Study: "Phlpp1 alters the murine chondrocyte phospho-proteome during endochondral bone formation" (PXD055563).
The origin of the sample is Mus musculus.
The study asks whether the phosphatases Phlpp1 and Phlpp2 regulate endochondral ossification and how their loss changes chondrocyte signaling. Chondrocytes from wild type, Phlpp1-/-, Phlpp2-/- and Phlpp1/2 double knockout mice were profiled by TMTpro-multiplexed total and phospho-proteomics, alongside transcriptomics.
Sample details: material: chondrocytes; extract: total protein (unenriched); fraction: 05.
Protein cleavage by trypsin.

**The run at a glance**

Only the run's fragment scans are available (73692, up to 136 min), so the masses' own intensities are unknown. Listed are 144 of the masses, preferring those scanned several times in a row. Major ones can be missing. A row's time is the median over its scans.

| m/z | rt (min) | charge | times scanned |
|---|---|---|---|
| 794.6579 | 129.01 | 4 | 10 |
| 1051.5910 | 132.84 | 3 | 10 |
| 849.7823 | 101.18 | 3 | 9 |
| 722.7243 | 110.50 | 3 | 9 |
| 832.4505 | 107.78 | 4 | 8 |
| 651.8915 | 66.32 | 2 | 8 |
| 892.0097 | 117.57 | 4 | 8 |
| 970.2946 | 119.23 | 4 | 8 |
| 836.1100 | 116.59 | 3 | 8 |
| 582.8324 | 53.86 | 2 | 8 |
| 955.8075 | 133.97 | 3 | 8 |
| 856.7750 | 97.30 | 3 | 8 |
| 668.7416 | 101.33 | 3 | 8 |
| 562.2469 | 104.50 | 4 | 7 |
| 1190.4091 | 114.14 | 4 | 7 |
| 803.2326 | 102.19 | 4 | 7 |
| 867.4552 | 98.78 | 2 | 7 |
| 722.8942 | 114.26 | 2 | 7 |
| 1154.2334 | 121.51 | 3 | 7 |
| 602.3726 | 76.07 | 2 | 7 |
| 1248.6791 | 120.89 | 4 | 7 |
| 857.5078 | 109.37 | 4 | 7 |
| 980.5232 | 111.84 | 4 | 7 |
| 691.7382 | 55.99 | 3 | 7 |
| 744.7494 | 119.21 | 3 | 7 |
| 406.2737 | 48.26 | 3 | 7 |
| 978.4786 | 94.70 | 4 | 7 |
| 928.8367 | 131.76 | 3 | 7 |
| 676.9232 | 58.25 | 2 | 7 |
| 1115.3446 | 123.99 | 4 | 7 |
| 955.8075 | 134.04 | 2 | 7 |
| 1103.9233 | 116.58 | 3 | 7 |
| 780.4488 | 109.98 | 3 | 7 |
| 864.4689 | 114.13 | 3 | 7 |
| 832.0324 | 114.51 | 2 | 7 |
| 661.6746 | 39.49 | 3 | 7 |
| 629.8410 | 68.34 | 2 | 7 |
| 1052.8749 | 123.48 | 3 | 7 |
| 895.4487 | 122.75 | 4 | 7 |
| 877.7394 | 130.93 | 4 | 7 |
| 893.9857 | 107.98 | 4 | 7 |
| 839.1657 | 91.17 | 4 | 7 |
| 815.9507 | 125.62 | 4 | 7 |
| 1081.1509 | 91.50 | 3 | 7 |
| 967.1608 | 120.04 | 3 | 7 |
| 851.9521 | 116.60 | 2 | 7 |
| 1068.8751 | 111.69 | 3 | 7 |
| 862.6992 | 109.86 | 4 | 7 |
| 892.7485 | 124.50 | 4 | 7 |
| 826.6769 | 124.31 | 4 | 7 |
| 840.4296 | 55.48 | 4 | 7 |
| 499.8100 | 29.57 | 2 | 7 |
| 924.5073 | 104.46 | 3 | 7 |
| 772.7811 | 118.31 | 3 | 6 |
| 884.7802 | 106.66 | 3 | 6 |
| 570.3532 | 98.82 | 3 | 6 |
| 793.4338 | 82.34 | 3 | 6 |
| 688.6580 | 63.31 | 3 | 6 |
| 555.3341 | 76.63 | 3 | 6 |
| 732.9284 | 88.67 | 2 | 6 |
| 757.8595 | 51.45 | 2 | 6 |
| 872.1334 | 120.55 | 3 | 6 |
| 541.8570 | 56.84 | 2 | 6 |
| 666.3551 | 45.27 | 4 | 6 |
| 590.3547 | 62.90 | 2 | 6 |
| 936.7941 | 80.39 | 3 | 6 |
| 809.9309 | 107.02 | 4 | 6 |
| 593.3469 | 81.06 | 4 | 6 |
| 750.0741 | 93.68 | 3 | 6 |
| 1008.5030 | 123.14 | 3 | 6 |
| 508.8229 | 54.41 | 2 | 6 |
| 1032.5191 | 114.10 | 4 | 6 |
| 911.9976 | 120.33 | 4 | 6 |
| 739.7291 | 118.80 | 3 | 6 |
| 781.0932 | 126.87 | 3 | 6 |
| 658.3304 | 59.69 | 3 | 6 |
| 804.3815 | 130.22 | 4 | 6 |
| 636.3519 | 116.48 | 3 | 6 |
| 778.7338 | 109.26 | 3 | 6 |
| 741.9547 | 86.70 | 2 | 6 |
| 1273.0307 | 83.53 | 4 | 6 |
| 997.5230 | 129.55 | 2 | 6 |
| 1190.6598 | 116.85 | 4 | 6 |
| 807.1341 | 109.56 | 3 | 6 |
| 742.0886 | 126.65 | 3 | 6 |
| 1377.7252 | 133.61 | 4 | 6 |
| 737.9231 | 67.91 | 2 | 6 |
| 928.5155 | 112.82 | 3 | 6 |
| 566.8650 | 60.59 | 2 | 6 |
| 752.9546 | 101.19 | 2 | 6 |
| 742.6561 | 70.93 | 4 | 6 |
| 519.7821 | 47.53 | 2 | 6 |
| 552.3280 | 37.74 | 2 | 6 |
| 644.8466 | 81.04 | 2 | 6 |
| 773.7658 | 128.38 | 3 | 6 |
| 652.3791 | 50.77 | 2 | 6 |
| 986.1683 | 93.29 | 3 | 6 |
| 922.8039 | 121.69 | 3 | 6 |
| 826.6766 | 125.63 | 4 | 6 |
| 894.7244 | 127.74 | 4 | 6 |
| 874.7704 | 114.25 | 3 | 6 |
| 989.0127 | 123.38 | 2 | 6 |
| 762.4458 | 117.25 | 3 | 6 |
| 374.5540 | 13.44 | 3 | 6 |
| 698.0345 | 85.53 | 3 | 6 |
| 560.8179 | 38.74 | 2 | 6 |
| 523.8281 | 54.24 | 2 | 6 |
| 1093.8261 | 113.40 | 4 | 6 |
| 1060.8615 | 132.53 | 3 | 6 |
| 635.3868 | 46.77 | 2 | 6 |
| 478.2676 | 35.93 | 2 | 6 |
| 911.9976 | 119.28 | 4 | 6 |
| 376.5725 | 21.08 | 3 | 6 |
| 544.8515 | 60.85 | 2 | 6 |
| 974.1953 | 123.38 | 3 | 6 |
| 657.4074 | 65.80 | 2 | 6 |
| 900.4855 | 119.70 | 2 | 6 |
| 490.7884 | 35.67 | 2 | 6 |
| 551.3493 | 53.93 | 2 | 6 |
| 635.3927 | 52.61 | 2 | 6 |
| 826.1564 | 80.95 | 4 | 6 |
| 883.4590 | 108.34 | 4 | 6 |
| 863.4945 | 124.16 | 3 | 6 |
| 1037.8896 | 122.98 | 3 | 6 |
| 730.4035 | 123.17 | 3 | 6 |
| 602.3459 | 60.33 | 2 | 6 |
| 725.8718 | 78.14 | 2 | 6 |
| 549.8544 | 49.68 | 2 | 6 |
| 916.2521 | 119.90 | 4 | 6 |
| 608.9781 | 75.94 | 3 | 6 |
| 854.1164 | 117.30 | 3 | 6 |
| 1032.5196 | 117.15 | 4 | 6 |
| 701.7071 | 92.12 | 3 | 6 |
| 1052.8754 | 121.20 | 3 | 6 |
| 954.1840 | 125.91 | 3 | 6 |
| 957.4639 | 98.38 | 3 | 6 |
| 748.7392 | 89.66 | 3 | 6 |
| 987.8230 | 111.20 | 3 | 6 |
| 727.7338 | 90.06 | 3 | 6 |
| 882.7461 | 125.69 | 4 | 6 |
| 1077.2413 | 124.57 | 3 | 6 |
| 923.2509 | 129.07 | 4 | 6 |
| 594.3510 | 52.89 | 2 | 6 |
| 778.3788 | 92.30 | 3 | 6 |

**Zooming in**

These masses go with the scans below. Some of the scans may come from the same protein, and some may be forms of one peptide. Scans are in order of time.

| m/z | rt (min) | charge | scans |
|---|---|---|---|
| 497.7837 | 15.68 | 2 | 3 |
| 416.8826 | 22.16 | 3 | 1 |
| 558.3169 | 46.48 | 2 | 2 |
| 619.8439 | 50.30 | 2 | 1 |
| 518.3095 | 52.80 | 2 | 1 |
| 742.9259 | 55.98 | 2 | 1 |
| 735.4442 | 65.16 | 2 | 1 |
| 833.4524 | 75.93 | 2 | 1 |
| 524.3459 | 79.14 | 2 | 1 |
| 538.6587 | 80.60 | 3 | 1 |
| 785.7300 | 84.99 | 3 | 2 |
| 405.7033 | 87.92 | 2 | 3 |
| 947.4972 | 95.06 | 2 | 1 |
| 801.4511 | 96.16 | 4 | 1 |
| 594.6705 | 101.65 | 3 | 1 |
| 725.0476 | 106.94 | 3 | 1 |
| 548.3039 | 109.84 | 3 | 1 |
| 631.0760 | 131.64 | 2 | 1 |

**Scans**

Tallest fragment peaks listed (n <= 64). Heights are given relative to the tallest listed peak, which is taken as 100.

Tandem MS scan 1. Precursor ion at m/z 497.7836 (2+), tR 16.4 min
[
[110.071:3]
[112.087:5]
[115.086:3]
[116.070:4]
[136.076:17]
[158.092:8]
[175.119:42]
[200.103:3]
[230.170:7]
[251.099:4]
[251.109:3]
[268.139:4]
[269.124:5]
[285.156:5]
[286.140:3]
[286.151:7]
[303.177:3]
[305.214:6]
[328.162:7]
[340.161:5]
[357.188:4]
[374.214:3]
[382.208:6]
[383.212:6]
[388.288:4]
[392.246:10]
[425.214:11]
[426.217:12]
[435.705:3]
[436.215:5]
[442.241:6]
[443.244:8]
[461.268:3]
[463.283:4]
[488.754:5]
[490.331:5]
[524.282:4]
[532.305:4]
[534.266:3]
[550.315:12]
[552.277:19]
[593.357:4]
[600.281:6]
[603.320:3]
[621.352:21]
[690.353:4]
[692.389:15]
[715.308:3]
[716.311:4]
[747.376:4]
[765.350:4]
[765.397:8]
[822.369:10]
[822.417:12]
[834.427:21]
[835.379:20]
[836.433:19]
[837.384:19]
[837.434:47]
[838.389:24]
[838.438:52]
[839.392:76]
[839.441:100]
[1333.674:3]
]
Best hit: (tmtpro)-SASAAQR (0.98)
Fragment annotation: 112.087 -> imm R-17; 158.092 -> y1-17; 175.119 -> y1; 286.151 -> y2-17; 303.177 -> y2; 305.214 -> tag ion; 357.188 -> y3-17; 374.214 -> y3; 392.246 -> b1; 463.283 -> b2; 532.305 -> b3-18; 550.315 -> b3; 593.357 -> a4; 603.320 -> y6; 621.352 -> b4; 692.389 -> b5

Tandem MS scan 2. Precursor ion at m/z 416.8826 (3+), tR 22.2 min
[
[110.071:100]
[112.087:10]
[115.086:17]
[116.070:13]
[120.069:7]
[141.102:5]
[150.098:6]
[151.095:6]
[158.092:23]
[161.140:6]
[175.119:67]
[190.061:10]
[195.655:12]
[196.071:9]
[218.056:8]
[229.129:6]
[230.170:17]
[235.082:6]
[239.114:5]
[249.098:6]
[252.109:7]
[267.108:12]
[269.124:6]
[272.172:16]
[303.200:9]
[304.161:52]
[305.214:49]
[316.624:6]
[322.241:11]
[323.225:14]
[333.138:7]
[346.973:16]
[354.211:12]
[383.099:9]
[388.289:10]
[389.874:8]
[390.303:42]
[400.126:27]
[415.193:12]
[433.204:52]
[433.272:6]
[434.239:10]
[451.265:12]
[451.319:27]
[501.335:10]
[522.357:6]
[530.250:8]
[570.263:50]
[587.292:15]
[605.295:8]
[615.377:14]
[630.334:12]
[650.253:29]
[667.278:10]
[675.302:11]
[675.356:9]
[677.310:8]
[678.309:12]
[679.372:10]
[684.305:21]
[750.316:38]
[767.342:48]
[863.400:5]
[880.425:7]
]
Best hit: (tmtpro)-IM(ox)NHEER (0.99)
Fragment annotation: 110.071 -> imm H; 112.087 -> imm R-17; 158.092 -> y1-17; 175.119 -> y1; 304.161 -> y2; 305.214 -> tag ion; 390.303 -> a1; 415.193 -> y3-18; 433.204 -> y3; 501.335 -> b2-64; 570.263 -> y4; 615.377 -> b3-64; 667.278 -> y5-17; 679.372 -> b3; 684.305 -> y5; 767.342 -> y6-64

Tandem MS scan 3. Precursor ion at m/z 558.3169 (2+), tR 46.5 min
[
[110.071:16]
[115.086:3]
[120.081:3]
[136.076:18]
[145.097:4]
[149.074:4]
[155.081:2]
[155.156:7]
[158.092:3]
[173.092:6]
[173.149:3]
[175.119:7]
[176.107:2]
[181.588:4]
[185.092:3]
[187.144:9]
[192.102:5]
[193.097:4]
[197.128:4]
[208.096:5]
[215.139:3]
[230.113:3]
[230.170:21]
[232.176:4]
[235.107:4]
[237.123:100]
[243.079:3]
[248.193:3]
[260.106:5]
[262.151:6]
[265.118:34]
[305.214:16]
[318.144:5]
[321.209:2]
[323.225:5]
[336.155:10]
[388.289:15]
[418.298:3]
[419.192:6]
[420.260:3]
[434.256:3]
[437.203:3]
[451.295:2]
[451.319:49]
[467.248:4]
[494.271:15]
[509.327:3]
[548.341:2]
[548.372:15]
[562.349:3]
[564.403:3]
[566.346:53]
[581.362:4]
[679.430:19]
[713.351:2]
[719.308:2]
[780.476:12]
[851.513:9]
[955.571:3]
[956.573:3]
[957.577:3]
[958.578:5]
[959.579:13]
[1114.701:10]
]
Best hit: TYATIDK(tmtpro) (0.98)
Fragment annotation: 136.076 -> imm Y; 145.097 -> AT-28 internal; 155.081 -> AT-18 internal; 173.092 -> AT internal; 187.144 -> TI-28 internal; 197.128 -> TI-18 internal; 215.139 -> TI internal; 235.107 -> YA internal; 237.123 -> a2; 265.118 -> b2; 305.214 -> tag ion; 318.144 -> b3-18; 336.155 -> b3; 419.192 -> b4-18; 437.203 -> b4; 451.319 -> y1; 548.341 -> y2-18; 566.346 -> y2; 679.430 -> y3; 780.476 -> y4; 851.513 -> y5

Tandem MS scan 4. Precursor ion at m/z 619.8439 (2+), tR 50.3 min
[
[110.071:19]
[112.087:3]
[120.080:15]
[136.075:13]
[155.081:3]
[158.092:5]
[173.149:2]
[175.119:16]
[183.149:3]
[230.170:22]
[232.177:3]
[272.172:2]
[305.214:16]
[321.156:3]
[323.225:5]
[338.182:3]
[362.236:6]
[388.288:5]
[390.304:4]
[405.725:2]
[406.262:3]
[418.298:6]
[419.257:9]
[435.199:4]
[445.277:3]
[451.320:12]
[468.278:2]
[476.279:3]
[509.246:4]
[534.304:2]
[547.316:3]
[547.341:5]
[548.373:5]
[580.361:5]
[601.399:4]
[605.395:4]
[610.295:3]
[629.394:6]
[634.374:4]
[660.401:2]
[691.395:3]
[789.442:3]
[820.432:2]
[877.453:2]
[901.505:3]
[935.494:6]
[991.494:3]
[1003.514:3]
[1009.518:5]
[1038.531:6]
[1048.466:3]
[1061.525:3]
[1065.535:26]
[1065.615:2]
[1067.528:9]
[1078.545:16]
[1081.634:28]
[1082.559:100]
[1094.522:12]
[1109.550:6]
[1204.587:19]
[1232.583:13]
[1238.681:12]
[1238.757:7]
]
Best hit: (tmtpro)-GGPLTGNYR (0.90)
Fragment annotation: 112.087 -> imm R-17; 136.075 -> imm Y; 158.092 -> y1-17; 175.119 -> y1; 305.214 -> tag ion; 321.156 -> y2-17; 338.182 -> y2; 362.236 -> b1; 419.257 -> b2; 435.199 -> y3-17; 509.246 -> y4; 601.399 -> a4; 610.295 -> y5; 629.394 -> b4; 820.432 -> y7; 877.453 -> y8; 901.505 -> b7; 1238.681 -> prec

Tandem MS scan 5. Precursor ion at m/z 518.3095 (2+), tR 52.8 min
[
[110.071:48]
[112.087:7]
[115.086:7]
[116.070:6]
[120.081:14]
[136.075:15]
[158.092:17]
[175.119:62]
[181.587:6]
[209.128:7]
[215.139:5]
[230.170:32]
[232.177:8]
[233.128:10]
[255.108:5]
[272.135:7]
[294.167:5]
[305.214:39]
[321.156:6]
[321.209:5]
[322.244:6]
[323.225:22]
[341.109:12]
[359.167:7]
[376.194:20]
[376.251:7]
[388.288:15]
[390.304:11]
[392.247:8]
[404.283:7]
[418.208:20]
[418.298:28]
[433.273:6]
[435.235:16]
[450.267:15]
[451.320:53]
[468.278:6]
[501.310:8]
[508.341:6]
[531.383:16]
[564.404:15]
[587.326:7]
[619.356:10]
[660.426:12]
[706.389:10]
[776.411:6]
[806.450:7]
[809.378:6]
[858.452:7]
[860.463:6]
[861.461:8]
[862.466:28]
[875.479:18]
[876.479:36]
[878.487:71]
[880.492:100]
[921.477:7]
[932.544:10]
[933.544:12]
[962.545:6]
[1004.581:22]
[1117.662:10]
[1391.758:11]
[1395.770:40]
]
Best hit: (tmtpro)-ILEGGSR (0.85)
Fragment annotation: 112.087 -> imm R-17; 158.092 -> y1-17; 175.119 -> y1; 305.214 -> tag ion; 359.167 -> y4-17; 376.194 -> y4; 390.304 -> a1; 418.298 -> b1; 531.383 -> b2; 660.426 -> b3

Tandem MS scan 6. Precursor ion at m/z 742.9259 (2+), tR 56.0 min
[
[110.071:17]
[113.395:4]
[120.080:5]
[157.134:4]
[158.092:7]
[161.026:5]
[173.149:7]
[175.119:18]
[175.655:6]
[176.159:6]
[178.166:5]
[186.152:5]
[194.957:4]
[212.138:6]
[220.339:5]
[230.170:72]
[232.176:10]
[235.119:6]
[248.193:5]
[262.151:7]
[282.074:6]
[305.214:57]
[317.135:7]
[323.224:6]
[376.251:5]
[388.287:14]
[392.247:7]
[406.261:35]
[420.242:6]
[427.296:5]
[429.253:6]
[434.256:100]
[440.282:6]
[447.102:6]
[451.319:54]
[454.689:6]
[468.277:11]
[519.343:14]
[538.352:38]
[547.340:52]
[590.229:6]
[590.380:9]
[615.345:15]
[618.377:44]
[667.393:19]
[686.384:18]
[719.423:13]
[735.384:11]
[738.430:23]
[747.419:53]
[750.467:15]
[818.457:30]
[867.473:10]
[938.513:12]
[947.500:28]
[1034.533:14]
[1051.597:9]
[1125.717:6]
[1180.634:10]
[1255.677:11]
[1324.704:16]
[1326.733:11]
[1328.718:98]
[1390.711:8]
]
Best hit: (tmtpro)-ELAEAESK(tmtpro) (0.99)
Fragment annotation: 305.214 -> tag ion; 406.261 -> a1; 434.256 -> b1; 451.319 -> y1; 519.343 -> a2; 538.352 -> y2; 547.340 -> b2; 590.380 -> a3; 618.377 -> b3; 667.393 -> y3; 719.423 -> a4; 738.430 -> y4; 747.419 -> b4; 818.457 -> b5; 867.473 -> y5; 938.513 -> y6; 947.500 -> b6; 1034.533 -> b7; 1051.597 -> y7

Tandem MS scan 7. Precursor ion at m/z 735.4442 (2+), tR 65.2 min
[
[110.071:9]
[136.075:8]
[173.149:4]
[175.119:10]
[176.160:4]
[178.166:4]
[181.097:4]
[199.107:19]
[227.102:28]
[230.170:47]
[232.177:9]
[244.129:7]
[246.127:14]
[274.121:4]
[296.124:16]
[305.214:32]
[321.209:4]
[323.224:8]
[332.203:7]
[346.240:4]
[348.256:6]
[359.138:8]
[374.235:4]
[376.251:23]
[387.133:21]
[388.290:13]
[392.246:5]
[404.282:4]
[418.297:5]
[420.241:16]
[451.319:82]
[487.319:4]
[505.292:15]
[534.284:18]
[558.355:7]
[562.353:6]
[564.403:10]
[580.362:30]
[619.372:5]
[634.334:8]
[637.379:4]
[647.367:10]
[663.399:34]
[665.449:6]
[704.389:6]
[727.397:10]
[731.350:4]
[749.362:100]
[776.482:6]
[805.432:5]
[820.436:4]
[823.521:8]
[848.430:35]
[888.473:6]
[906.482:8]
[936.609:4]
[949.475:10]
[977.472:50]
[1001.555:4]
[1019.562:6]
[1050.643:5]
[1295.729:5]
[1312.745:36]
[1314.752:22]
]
Best hit: (tmtpro)-DNLGTTIK(tmtpro) (0.99)
Fragment annotation: 305.214 -> tag ion; 392.246 -> a1; 420.241 -> b1; 451.319 -> y1; 534.284 -> b2; 564.403 -> y2; 619.372 -> a3; 647.367 -> b3; 665.449 -> y3; 704.389 -> b4; 805.432 -> b5; 823.521 -> y5; 888.473 -> b6-18; 906.482 -> b6; 936.609 -> y6; 1001.555 -> b7-18; 1019.562 -> b7; 1050.643 -> y7

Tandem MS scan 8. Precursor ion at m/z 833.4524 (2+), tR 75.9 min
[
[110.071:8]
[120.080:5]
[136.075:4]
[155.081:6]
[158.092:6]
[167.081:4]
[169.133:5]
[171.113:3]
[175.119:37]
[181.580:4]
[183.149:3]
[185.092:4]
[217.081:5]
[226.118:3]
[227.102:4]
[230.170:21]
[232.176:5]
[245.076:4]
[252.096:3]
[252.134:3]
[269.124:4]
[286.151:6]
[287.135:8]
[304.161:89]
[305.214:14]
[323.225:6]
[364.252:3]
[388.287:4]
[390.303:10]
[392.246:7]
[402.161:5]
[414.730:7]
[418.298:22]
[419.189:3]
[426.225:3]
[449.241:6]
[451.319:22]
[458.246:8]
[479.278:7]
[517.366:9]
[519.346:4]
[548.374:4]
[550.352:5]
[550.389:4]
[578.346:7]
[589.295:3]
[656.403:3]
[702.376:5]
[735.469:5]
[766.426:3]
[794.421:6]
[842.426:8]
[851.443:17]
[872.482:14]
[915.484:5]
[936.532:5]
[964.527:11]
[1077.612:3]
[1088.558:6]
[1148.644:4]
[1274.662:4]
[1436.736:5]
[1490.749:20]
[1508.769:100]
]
Best hit: (tmtpro)-SSVSEGILAVDER (0.99)
Fragment annotation: 158.092 -> y1-17; 171.113 -> GI internal; 175.119 -> y1; 217.081 -> SE internal; 245.076 -> DE internal; 286.151 -> y2-18; 287.135 -> y2-17; 304.161 -> y2; 305.214 -> tag ion; 364.252 -> a1; 392.246 -> b1; 402.161 -> y3-17; 419.189 -> y3; 479.278 -> b2; 550.352 -> a3; 578.346 -> b3; 589.295 -> y5; 702.376 -> y6; 766.426 -> a5; 794.421 -> b5; 851.443 -> b6; 872.482 -> y8; 936.532 -> a7; 964.527 -> b7; 1077.612 -> b8; 1088.558 -> y10; 1148.644 -> b9; 1274.662 -> y12

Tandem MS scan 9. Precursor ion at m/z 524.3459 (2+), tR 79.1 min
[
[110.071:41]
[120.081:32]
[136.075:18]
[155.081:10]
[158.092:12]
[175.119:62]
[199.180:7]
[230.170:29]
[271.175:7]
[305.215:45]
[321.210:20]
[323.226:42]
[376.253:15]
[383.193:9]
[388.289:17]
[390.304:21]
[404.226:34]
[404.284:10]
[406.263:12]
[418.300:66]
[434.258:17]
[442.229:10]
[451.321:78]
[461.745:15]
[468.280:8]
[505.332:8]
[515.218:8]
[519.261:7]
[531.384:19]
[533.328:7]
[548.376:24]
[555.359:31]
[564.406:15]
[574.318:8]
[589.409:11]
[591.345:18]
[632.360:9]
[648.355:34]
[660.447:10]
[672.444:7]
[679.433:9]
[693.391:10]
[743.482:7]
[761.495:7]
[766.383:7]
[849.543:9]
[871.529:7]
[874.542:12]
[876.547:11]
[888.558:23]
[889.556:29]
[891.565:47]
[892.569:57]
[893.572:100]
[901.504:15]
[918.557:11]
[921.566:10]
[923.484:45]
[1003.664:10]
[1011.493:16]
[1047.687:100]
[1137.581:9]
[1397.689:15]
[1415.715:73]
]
Best hit: (tmtpro)-AVIATLR (0.65)
Fragment annotation: 158.092 -> y1-17; 175.119 -> y1; 271.175 -> y2-17; 305.215 -> tag ion; 376.253 -> b1; 555.359 -> y5-18; 672.444 -> y6; 1047.687 -> prec

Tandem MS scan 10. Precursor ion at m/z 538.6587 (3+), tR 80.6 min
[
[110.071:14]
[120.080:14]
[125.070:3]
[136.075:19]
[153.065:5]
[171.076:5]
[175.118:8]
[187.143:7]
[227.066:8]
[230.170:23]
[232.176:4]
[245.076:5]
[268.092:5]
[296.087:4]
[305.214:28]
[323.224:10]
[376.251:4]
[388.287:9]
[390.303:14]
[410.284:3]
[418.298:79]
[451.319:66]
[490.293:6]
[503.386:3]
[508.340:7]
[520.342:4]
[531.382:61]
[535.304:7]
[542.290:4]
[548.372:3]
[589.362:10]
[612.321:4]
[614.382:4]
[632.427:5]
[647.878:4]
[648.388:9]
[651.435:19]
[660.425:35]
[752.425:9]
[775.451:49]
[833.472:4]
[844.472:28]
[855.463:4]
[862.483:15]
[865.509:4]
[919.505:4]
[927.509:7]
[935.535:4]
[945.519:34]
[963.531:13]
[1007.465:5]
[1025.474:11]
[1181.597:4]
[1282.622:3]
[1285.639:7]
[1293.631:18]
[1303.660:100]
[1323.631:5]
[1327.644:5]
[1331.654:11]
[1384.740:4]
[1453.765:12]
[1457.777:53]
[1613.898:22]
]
Best hit: (tmtpro)-LIEDSTLSK(tmtpro) (0.99)
Fragment annotation: 227.066 -> ED-18 internal; 245.076 -> ED internal; 305.214 -> tag ion; 390.303 -> a1; 418.298 -> b1; 451.319 -> y1; 503.386 -> a2; 520.342 -> y2-18; 531.382 -> b2; 542.290 -> y7^2; 632.427 -> a3; 651.435 -> y3; 660.425 -> b3; 775.451 -> b4; 844.472 -> b5-18; 862.483 -> b5; 935.535 -> a6; 945.519 -> b6-18; 963.531 -> b6

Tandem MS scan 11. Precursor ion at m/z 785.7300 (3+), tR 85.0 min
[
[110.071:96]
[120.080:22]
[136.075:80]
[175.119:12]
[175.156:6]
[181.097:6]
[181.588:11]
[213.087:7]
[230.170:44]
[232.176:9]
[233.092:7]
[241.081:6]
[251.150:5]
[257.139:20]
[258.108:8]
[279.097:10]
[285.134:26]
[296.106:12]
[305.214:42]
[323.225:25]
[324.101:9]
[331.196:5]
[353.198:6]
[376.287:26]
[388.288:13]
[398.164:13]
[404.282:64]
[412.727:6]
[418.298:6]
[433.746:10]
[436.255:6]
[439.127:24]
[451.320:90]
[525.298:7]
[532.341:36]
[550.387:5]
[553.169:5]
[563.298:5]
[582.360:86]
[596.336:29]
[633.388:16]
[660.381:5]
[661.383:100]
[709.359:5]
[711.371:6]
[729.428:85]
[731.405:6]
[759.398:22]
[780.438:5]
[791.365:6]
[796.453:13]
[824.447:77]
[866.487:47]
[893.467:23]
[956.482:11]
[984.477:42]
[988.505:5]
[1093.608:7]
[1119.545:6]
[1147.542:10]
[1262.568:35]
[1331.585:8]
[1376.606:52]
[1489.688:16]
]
Best hit: (tmtpro)-VQEYC(cam)YDNIHFMK(tmtpro) (0.99)
Fragment annotation: 110.071 -> imm H; 120.080 -> imm F; 136.075 -> imm Y; 251.150 -> IH internal; 257.139 -> HF-28 internal; 258.108 -> QE internal; 279.097 -> YD internal; 285.134 -> HF internal; 296.106 -> YC(cam)-28 internal; 305.214 -> tag ion; 324.101 -> YC(cam) internal; 376.287 -> a1; 404.282 -> b1; 433.746 -> y4^2; 439.127 -> C(cam)YD internal; 451.320 -> y1; 532.341 -> b2; 553.169 -> C(cam)YDN internal; 582.360 -> y2; 633.388 -> a3; 661.383 -> b3; 729.428 -> y3; 796.453 -> a4; 824.447 -> b4; 866.487 -> y4; 956.482 -> a5; 984.477 -> b5; 1093.608 -> y6; 1119.545 -> a6; 1147.542 -> b6; 1262.568 -> b7; 1376.606 -> b8; 1489.688 -> b9

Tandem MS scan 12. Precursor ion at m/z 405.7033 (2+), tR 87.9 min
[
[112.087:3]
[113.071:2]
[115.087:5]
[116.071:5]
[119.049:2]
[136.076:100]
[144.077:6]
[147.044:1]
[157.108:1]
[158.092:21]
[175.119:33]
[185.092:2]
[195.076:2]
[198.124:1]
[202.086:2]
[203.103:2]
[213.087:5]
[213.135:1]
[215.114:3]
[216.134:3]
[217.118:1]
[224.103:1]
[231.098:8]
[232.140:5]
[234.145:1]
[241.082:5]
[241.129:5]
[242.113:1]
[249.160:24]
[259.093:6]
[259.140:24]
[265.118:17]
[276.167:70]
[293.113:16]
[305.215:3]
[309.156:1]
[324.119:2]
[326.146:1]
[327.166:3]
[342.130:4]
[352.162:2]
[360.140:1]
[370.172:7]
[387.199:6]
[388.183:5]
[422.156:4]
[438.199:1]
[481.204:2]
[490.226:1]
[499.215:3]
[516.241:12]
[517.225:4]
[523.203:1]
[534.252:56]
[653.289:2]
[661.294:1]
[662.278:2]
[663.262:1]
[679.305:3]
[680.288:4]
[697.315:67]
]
Best hit: unknown

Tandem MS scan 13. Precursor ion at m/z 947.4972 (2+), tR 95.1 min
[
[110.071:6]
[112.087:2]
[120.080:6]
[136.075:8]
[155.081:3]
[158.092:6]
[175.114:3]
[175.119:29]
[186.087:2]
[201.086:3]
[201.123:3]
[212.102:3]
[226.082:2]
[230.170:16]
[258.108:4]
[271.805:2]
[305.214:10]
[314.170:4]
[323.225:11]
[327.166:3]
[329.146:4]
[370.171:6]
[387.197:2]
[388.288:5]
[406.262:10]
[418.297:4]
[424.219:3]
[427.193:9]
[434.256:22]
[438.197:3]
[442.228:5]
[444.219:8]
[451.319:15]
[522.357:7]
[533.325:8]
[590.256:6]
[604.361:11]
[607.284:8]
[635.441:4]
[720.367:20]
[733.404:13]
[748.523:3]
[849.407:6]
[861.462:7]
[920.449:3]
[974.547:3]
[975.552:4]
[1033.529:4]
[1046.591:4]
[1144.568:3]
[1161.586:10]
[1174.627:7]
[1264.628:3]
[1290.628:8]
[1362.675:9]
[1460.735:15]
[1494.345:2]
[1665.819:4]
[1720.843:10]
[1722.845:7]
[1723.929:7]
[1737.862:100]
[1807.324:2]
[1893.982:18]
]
Best hit: (tmtpro)-EVAEQLAEIYGPDR (0.99)
Fragment annotation: 112.087 -> imm R-17; 136.075 -> imm Y; 155.081 -> GP internal; 158.092 -> y1-17; 175.119 -> y1; 201.086 -> AE internal; 258.108 -> EQ internal; 305.214 -> tag ion; 314.170 -> LAE internal; 329.146 -> AEQ internal; 370.171 -> y3-17; 387.197 -> y3; 406.262 -> a1; 427.193 -> y4-17; 434.256 -> b1; 442.228 -> AEQL internal; 444.219 -> y4; 533.325 -> b2; 590.256 -> y5-17; 604.361 -> b3; 607.284 -> y5; 720.367 -> y6; 733.404 -> b4; 849.407 -> y7; 861.462 -> b5; 920.449 -> y8; 974.547 -> b6; 975.552 -> b6 13C; 1033.529 -> y9; 1144.568 -> y10-17; 1161.586 -> y10; 1174.627 -> b8; 1290.628 -> y11; 1460.735 -> y13; 1893.982 -> prec

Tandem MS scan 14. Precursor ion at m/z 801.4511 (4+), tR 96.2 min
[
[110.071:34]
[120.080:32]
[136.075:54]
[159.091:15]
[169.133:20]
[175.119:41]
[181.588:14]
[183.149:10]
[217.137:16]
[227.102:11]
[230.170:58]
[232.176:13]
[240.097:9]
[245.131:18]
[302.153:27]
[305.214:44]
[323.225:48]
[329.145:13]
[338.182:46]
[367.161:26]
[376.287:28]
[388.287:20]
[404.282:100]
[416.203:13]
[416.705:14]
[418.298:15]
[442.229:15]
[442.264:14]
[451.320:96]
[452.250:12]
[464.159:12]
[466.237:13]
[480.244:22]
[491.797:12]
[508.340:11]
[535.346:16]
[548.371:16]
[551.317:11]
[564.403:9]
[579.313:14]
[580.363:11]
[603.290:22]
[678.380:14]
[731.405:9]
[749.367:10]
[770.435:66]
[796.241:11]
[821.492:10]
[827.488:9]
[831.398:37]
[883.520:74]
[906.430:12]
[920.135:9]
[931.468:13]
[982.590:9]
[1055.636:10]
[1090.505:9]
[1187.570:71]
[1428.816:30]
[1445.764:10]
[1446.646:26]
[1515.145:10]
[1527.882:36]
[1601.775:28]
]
Best hit: (tmtpro)-VPPN(deam)GLVVYC(cam)GTIVTEEGK(tmtpro)EK(tmtpro) (0.85)
Fragment annotation: 136.075 -> imm Y; 305.214 -> tag ion; 367.161 -> PPN(deam)G internal; 376.287 -> a1; 404.282 -> b1; 451.320 -> y1; 480.244 -> PPN(deam)GL internal; 535.346 -> y4^2; 579.313 -> PPN(deam)GLV internal; 580.363 -> y2; 770.435 -> b5; 883.520 -> b6; 982.590 -> b7; 1428.816 -> y7; 1527.882 -> y8

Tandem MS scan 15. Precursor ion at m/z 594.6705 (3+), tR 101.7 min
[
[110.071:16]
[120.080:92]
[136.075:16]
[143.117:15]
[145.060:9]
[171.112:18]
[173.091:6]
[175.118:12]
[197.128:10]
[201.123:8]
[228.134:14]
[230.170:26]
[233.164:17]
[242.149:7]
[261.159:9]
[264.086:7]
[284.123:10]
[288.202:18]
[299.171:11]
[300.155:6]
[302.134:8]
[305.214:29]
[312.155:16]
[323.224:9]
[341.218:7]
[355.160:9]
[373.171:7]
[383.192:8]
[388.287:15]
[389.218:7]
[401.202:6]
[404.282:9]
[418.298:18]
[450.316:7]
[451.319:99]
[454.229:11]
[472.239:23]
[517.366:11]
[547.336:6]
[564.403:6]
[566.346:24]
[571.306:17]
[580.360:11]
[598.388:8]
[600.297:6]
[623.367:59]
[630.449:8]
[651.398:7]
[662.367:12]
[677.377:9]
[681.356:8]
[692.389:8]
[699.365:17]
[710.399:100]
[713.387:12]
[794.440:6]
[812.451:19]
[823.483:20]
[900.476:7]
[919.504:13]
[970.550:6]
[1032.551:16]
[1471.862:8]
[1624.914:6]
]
Best hit: VAETAVQLFISGDK(tmtpro) (0.99)
Fragment annotation: 120.080 -> imm F; 143.117 -> a2; 145.060 -> SG internal; 171.112 -> b2; 173.091 -> TA internal; 201.123 -> IS internal; 228.134 -> VQ internal; 233.164 -> LF-28 internal; 242.149 -> QL internal; 261.159 -> LF internal; 284.123 -> AET-18 internal; 299.171 -> AVQ internal; 300.155 -> b3; 302.134 -> AET internal; 305.214 -> tag ion; 341.218 -> VQL internal; 373.171 -> AETA internal; 383.192 -> b4-18; 389.218 -> QLF internal; 401.202 -> b4; 451.319 -> y1; 454.229 -> b5-18; 472.239 -> b5; 566.346 -> y2; 571.306 -> b6; 623.367 -> y3; 681.356 -> b7-18; 692.389 -> y4-18; 699.365 -> b7; 710.399 -> y4; 794.440 -> b8-18; 812.451 -> b8; 823.483 -> y5; 970.550 -> y6

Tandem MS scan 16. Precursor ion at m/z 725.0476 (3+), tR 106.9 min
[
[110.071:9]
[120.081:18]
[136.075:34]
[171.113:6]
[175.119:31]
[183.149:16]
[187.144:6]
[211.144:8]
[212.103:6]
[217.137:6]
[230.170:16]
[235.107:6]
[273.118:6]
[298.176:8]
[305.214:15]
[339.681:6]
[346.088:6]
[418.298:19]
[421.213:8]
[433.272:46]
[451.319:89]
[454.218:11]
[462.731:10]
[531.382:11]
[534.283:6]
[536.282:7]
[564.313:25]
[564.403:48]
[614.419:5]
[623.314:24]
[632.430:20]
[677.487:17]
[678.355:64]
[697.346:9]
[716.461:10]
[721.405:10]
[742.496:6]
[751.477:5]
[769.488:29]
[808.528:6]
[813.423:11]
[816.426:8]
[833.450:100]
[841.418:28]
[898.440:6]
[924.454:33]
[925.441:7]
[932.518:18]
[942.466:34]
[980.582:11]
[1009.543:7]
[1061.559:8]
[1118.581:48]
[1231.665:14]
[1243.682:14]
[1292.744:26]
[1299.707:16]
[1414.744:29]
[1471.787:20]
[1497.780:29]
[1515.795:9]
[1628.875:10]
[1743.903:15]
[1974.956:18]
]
Best hit: (tmtpro)-QMNYTIGEVPISFVDR (0.99)
Fragment annotation: 120.081 -> imm F; 136.075 -> imm Y; 171.113 -> IG internal; 175.119 -> y1; 183.149 -> PI-28 internal; 211.144 -> PI internal; 235.107 -> SF internal; 273.118 -> y2-17; 298.176 -> PIS internal; 305.214 -> tag ion; 433.272 -> b1; 536.282 -> y4; 564.313 -> b2; 623.314 -> y5; 678.355 -> b3; 813.423 -> a4; 816.426 -> y7-17; 833.450 -> y7; 841.418 -> b4; 924.454 -> b5-18; 925.441 -> b5-17; 932.518 -> y8; 942.466 -> b5; 1061.559 -> y9; 1118.581 -> y10; 1231.665 -> y11

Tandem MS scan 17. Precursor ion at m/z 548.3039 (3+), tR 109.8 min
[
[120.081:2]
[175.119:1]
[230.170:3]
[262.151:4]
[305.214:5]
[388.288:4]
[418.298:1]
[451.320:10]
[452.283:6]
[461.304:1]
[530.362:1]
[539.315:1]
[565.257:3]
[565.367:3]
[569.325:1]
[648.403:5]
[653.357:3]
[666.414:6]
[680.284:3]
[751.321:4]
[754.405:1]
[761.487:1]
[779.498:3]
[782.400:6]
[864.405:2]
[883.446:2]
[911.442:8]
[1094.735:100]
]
Best hit: (tmtpro)-FITLLADTSDSR (0.99)
Fragment annotation: 120.081 -> imm F; 175.119 -> y1; 262.151 -> y2; 305.214 -> tag ion; 452.283 -> b1; 565.257 -> y5; 565.367 -> b2; 648.403 -> b3-18; 666.414 -> b3; 680.284 -> y6; 751.321 -> y7; 761.487 -> b4-18; 779.498 -> b4; 864.405 -> y8

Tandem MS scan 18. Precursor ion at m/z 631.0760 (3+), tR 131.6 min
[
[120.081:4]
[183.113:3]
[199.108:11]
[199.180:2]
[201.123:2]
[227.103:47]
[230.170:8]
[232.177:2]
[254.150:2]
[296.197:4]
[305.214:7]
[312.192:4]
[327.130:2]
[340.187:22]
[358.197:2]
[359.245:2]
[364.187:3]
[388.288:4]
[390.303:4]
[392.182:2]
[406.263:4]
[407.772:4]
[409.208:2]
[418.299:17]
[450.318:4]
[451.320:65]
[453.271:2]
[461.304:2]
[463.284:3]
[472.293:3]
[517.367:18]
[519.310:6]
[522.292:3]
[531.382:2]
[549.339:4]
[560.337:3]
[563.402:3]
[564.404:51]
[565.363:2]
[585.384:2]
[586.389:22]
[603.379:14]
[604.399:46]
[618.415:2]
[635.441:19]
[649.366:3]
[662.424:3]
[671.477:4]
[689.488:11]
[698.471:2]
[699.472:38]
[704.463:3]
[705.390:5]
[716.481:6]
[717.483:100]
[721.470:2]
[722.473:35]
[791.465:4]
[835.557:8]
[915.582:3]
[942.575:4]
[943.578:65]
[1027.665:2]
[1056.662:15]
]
Best hit: (tmtpro)-LVSIPELLSAIK(tmtpro) (0.99)
Fragment annotation: 183.113 -> SI-18 internal; 199.108 -> PE-28 internal; 201.123 -> SI internal; 227.103 -> PE internal; 305.214 -> tag ion; 340.187 -> IPE internal; 390.303 -> a1; 418.299 -> b1; 451.320 -> y1; 453.271 -> IPEL internal; 517.367 -> b2; 564.404 -> y2; 586.389 -> b3-18; 604.399 -> b3; 618.415 -> y3-17; 635.441 -> y3; 689.488 -> a4; 699.472 -> b4-18; 704.463 -> y4-18; 717.483 -> b4; 722.473 -> y4; 835.557 -> y5; 915.582 -> a6; 943.578 -> b6; 1056.662 -> b7

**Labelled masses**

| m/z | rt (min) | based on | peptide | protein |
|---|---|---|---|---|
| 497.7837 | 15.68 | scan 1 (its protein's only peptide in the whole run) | (tmtpro)-SASAAQR | Tln2 (rests on one peptide) |
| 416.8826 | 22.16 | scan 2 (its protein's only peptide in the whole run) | (tmtpro)-IM(ox)NHEER | Cdc42bpb (rests on one peptide) |
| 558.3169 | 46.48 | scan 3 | TYATIDK(tmtpro) | Cog2 |
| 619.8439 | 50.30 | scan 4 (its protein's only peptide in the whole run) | (tmtpro)-GGPLTGNYR | Ca13 (rests on one peptide) |
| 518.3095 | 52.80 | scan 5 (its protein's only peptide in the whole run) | (tmtpro)-ILEGGSR | Svil (rests on one peptide) |
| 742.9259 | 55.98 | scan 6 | (tmtpro)-ELAEAESK(tmtpro) | Pphln1 |
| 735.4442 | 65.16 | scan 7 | (tmtpro)-DNLGTTIK(tmtpro) | Ints1 |
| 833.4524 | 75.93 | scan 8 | (tmtpro)-SSVSEGILAVDER | Cog2 |
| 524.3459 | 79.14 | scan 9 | (tmtpro)-AVIATLR (uncertain) | Ints1, if the peptide is right |
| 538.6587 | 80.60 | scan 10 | (tmtpro)-LIEDSTLSK(tmtpro) | Usp24 |
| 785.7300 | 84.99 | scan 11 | (tmtpro)-VQEYC(cam)YDNIHFMK(tmtpro) | Bzw2 |
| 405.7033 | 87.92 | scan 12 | unassigned | - |
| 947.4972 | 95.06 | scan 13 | (tmtpro)-EVAEQLAEIYGPDR | Dpm1 |
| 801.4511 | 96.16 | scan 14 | (tmtpro)-VPPN(deam)GLVVYC(cam)GTIVTEEGK(tmtpro)EK(tmtpro) | Etf1 |
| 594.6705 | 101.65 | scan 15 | VAETAVQLFISGDK(tmtpro) | Etf1 |
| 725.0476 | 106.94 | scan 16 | (tmtpro)-QMNYTIGEVPISFVDR | Dpm1 |
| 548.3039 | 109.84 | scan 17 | (tmtpro)-FITLLADTSDSR | Ints1 |
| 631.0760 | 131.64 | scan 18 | (tmtpro)-LVSIPELLSAIK(tmtpro) | Usp24 |

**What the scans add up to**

- Scans 3 and 8: 2 peptides of Conserved oligomeric Golgi complex subunit 2 (Cog2, Q921L5). These scans cover residues 104-116 and 233-239 of its 731 residues.
- Scans 7 and 17: 2 peptides of Integrator complex subunit 1 (Ints1, Q6P4S8). These scans cover residues 438-445 and 1847-1858 of its 2195 residues. Scan 9 may belong here too.
- Scans 10 and 18: 2 peptides of Ubiquitin carboxyl-terminal hydrolase 24 (Usp24, B1AY13). These scans cover residues 355-366 and 410-418 of its 2617 residues.
- Scans 13 and 16: 2 peptides of Dolichol-phosphate mannosyltransferase subunit 1 (Dpm1, O70152). These scans cover residues 73-86 and 219-234 of its 260 residues.
- Scans 14 and 15: 2 peptides of Eukaryotic peptide chain release factor subunit 1 (Etf1, Q8BWY3). These scans cover residues 88-108 and 205-218 of its 437 residues.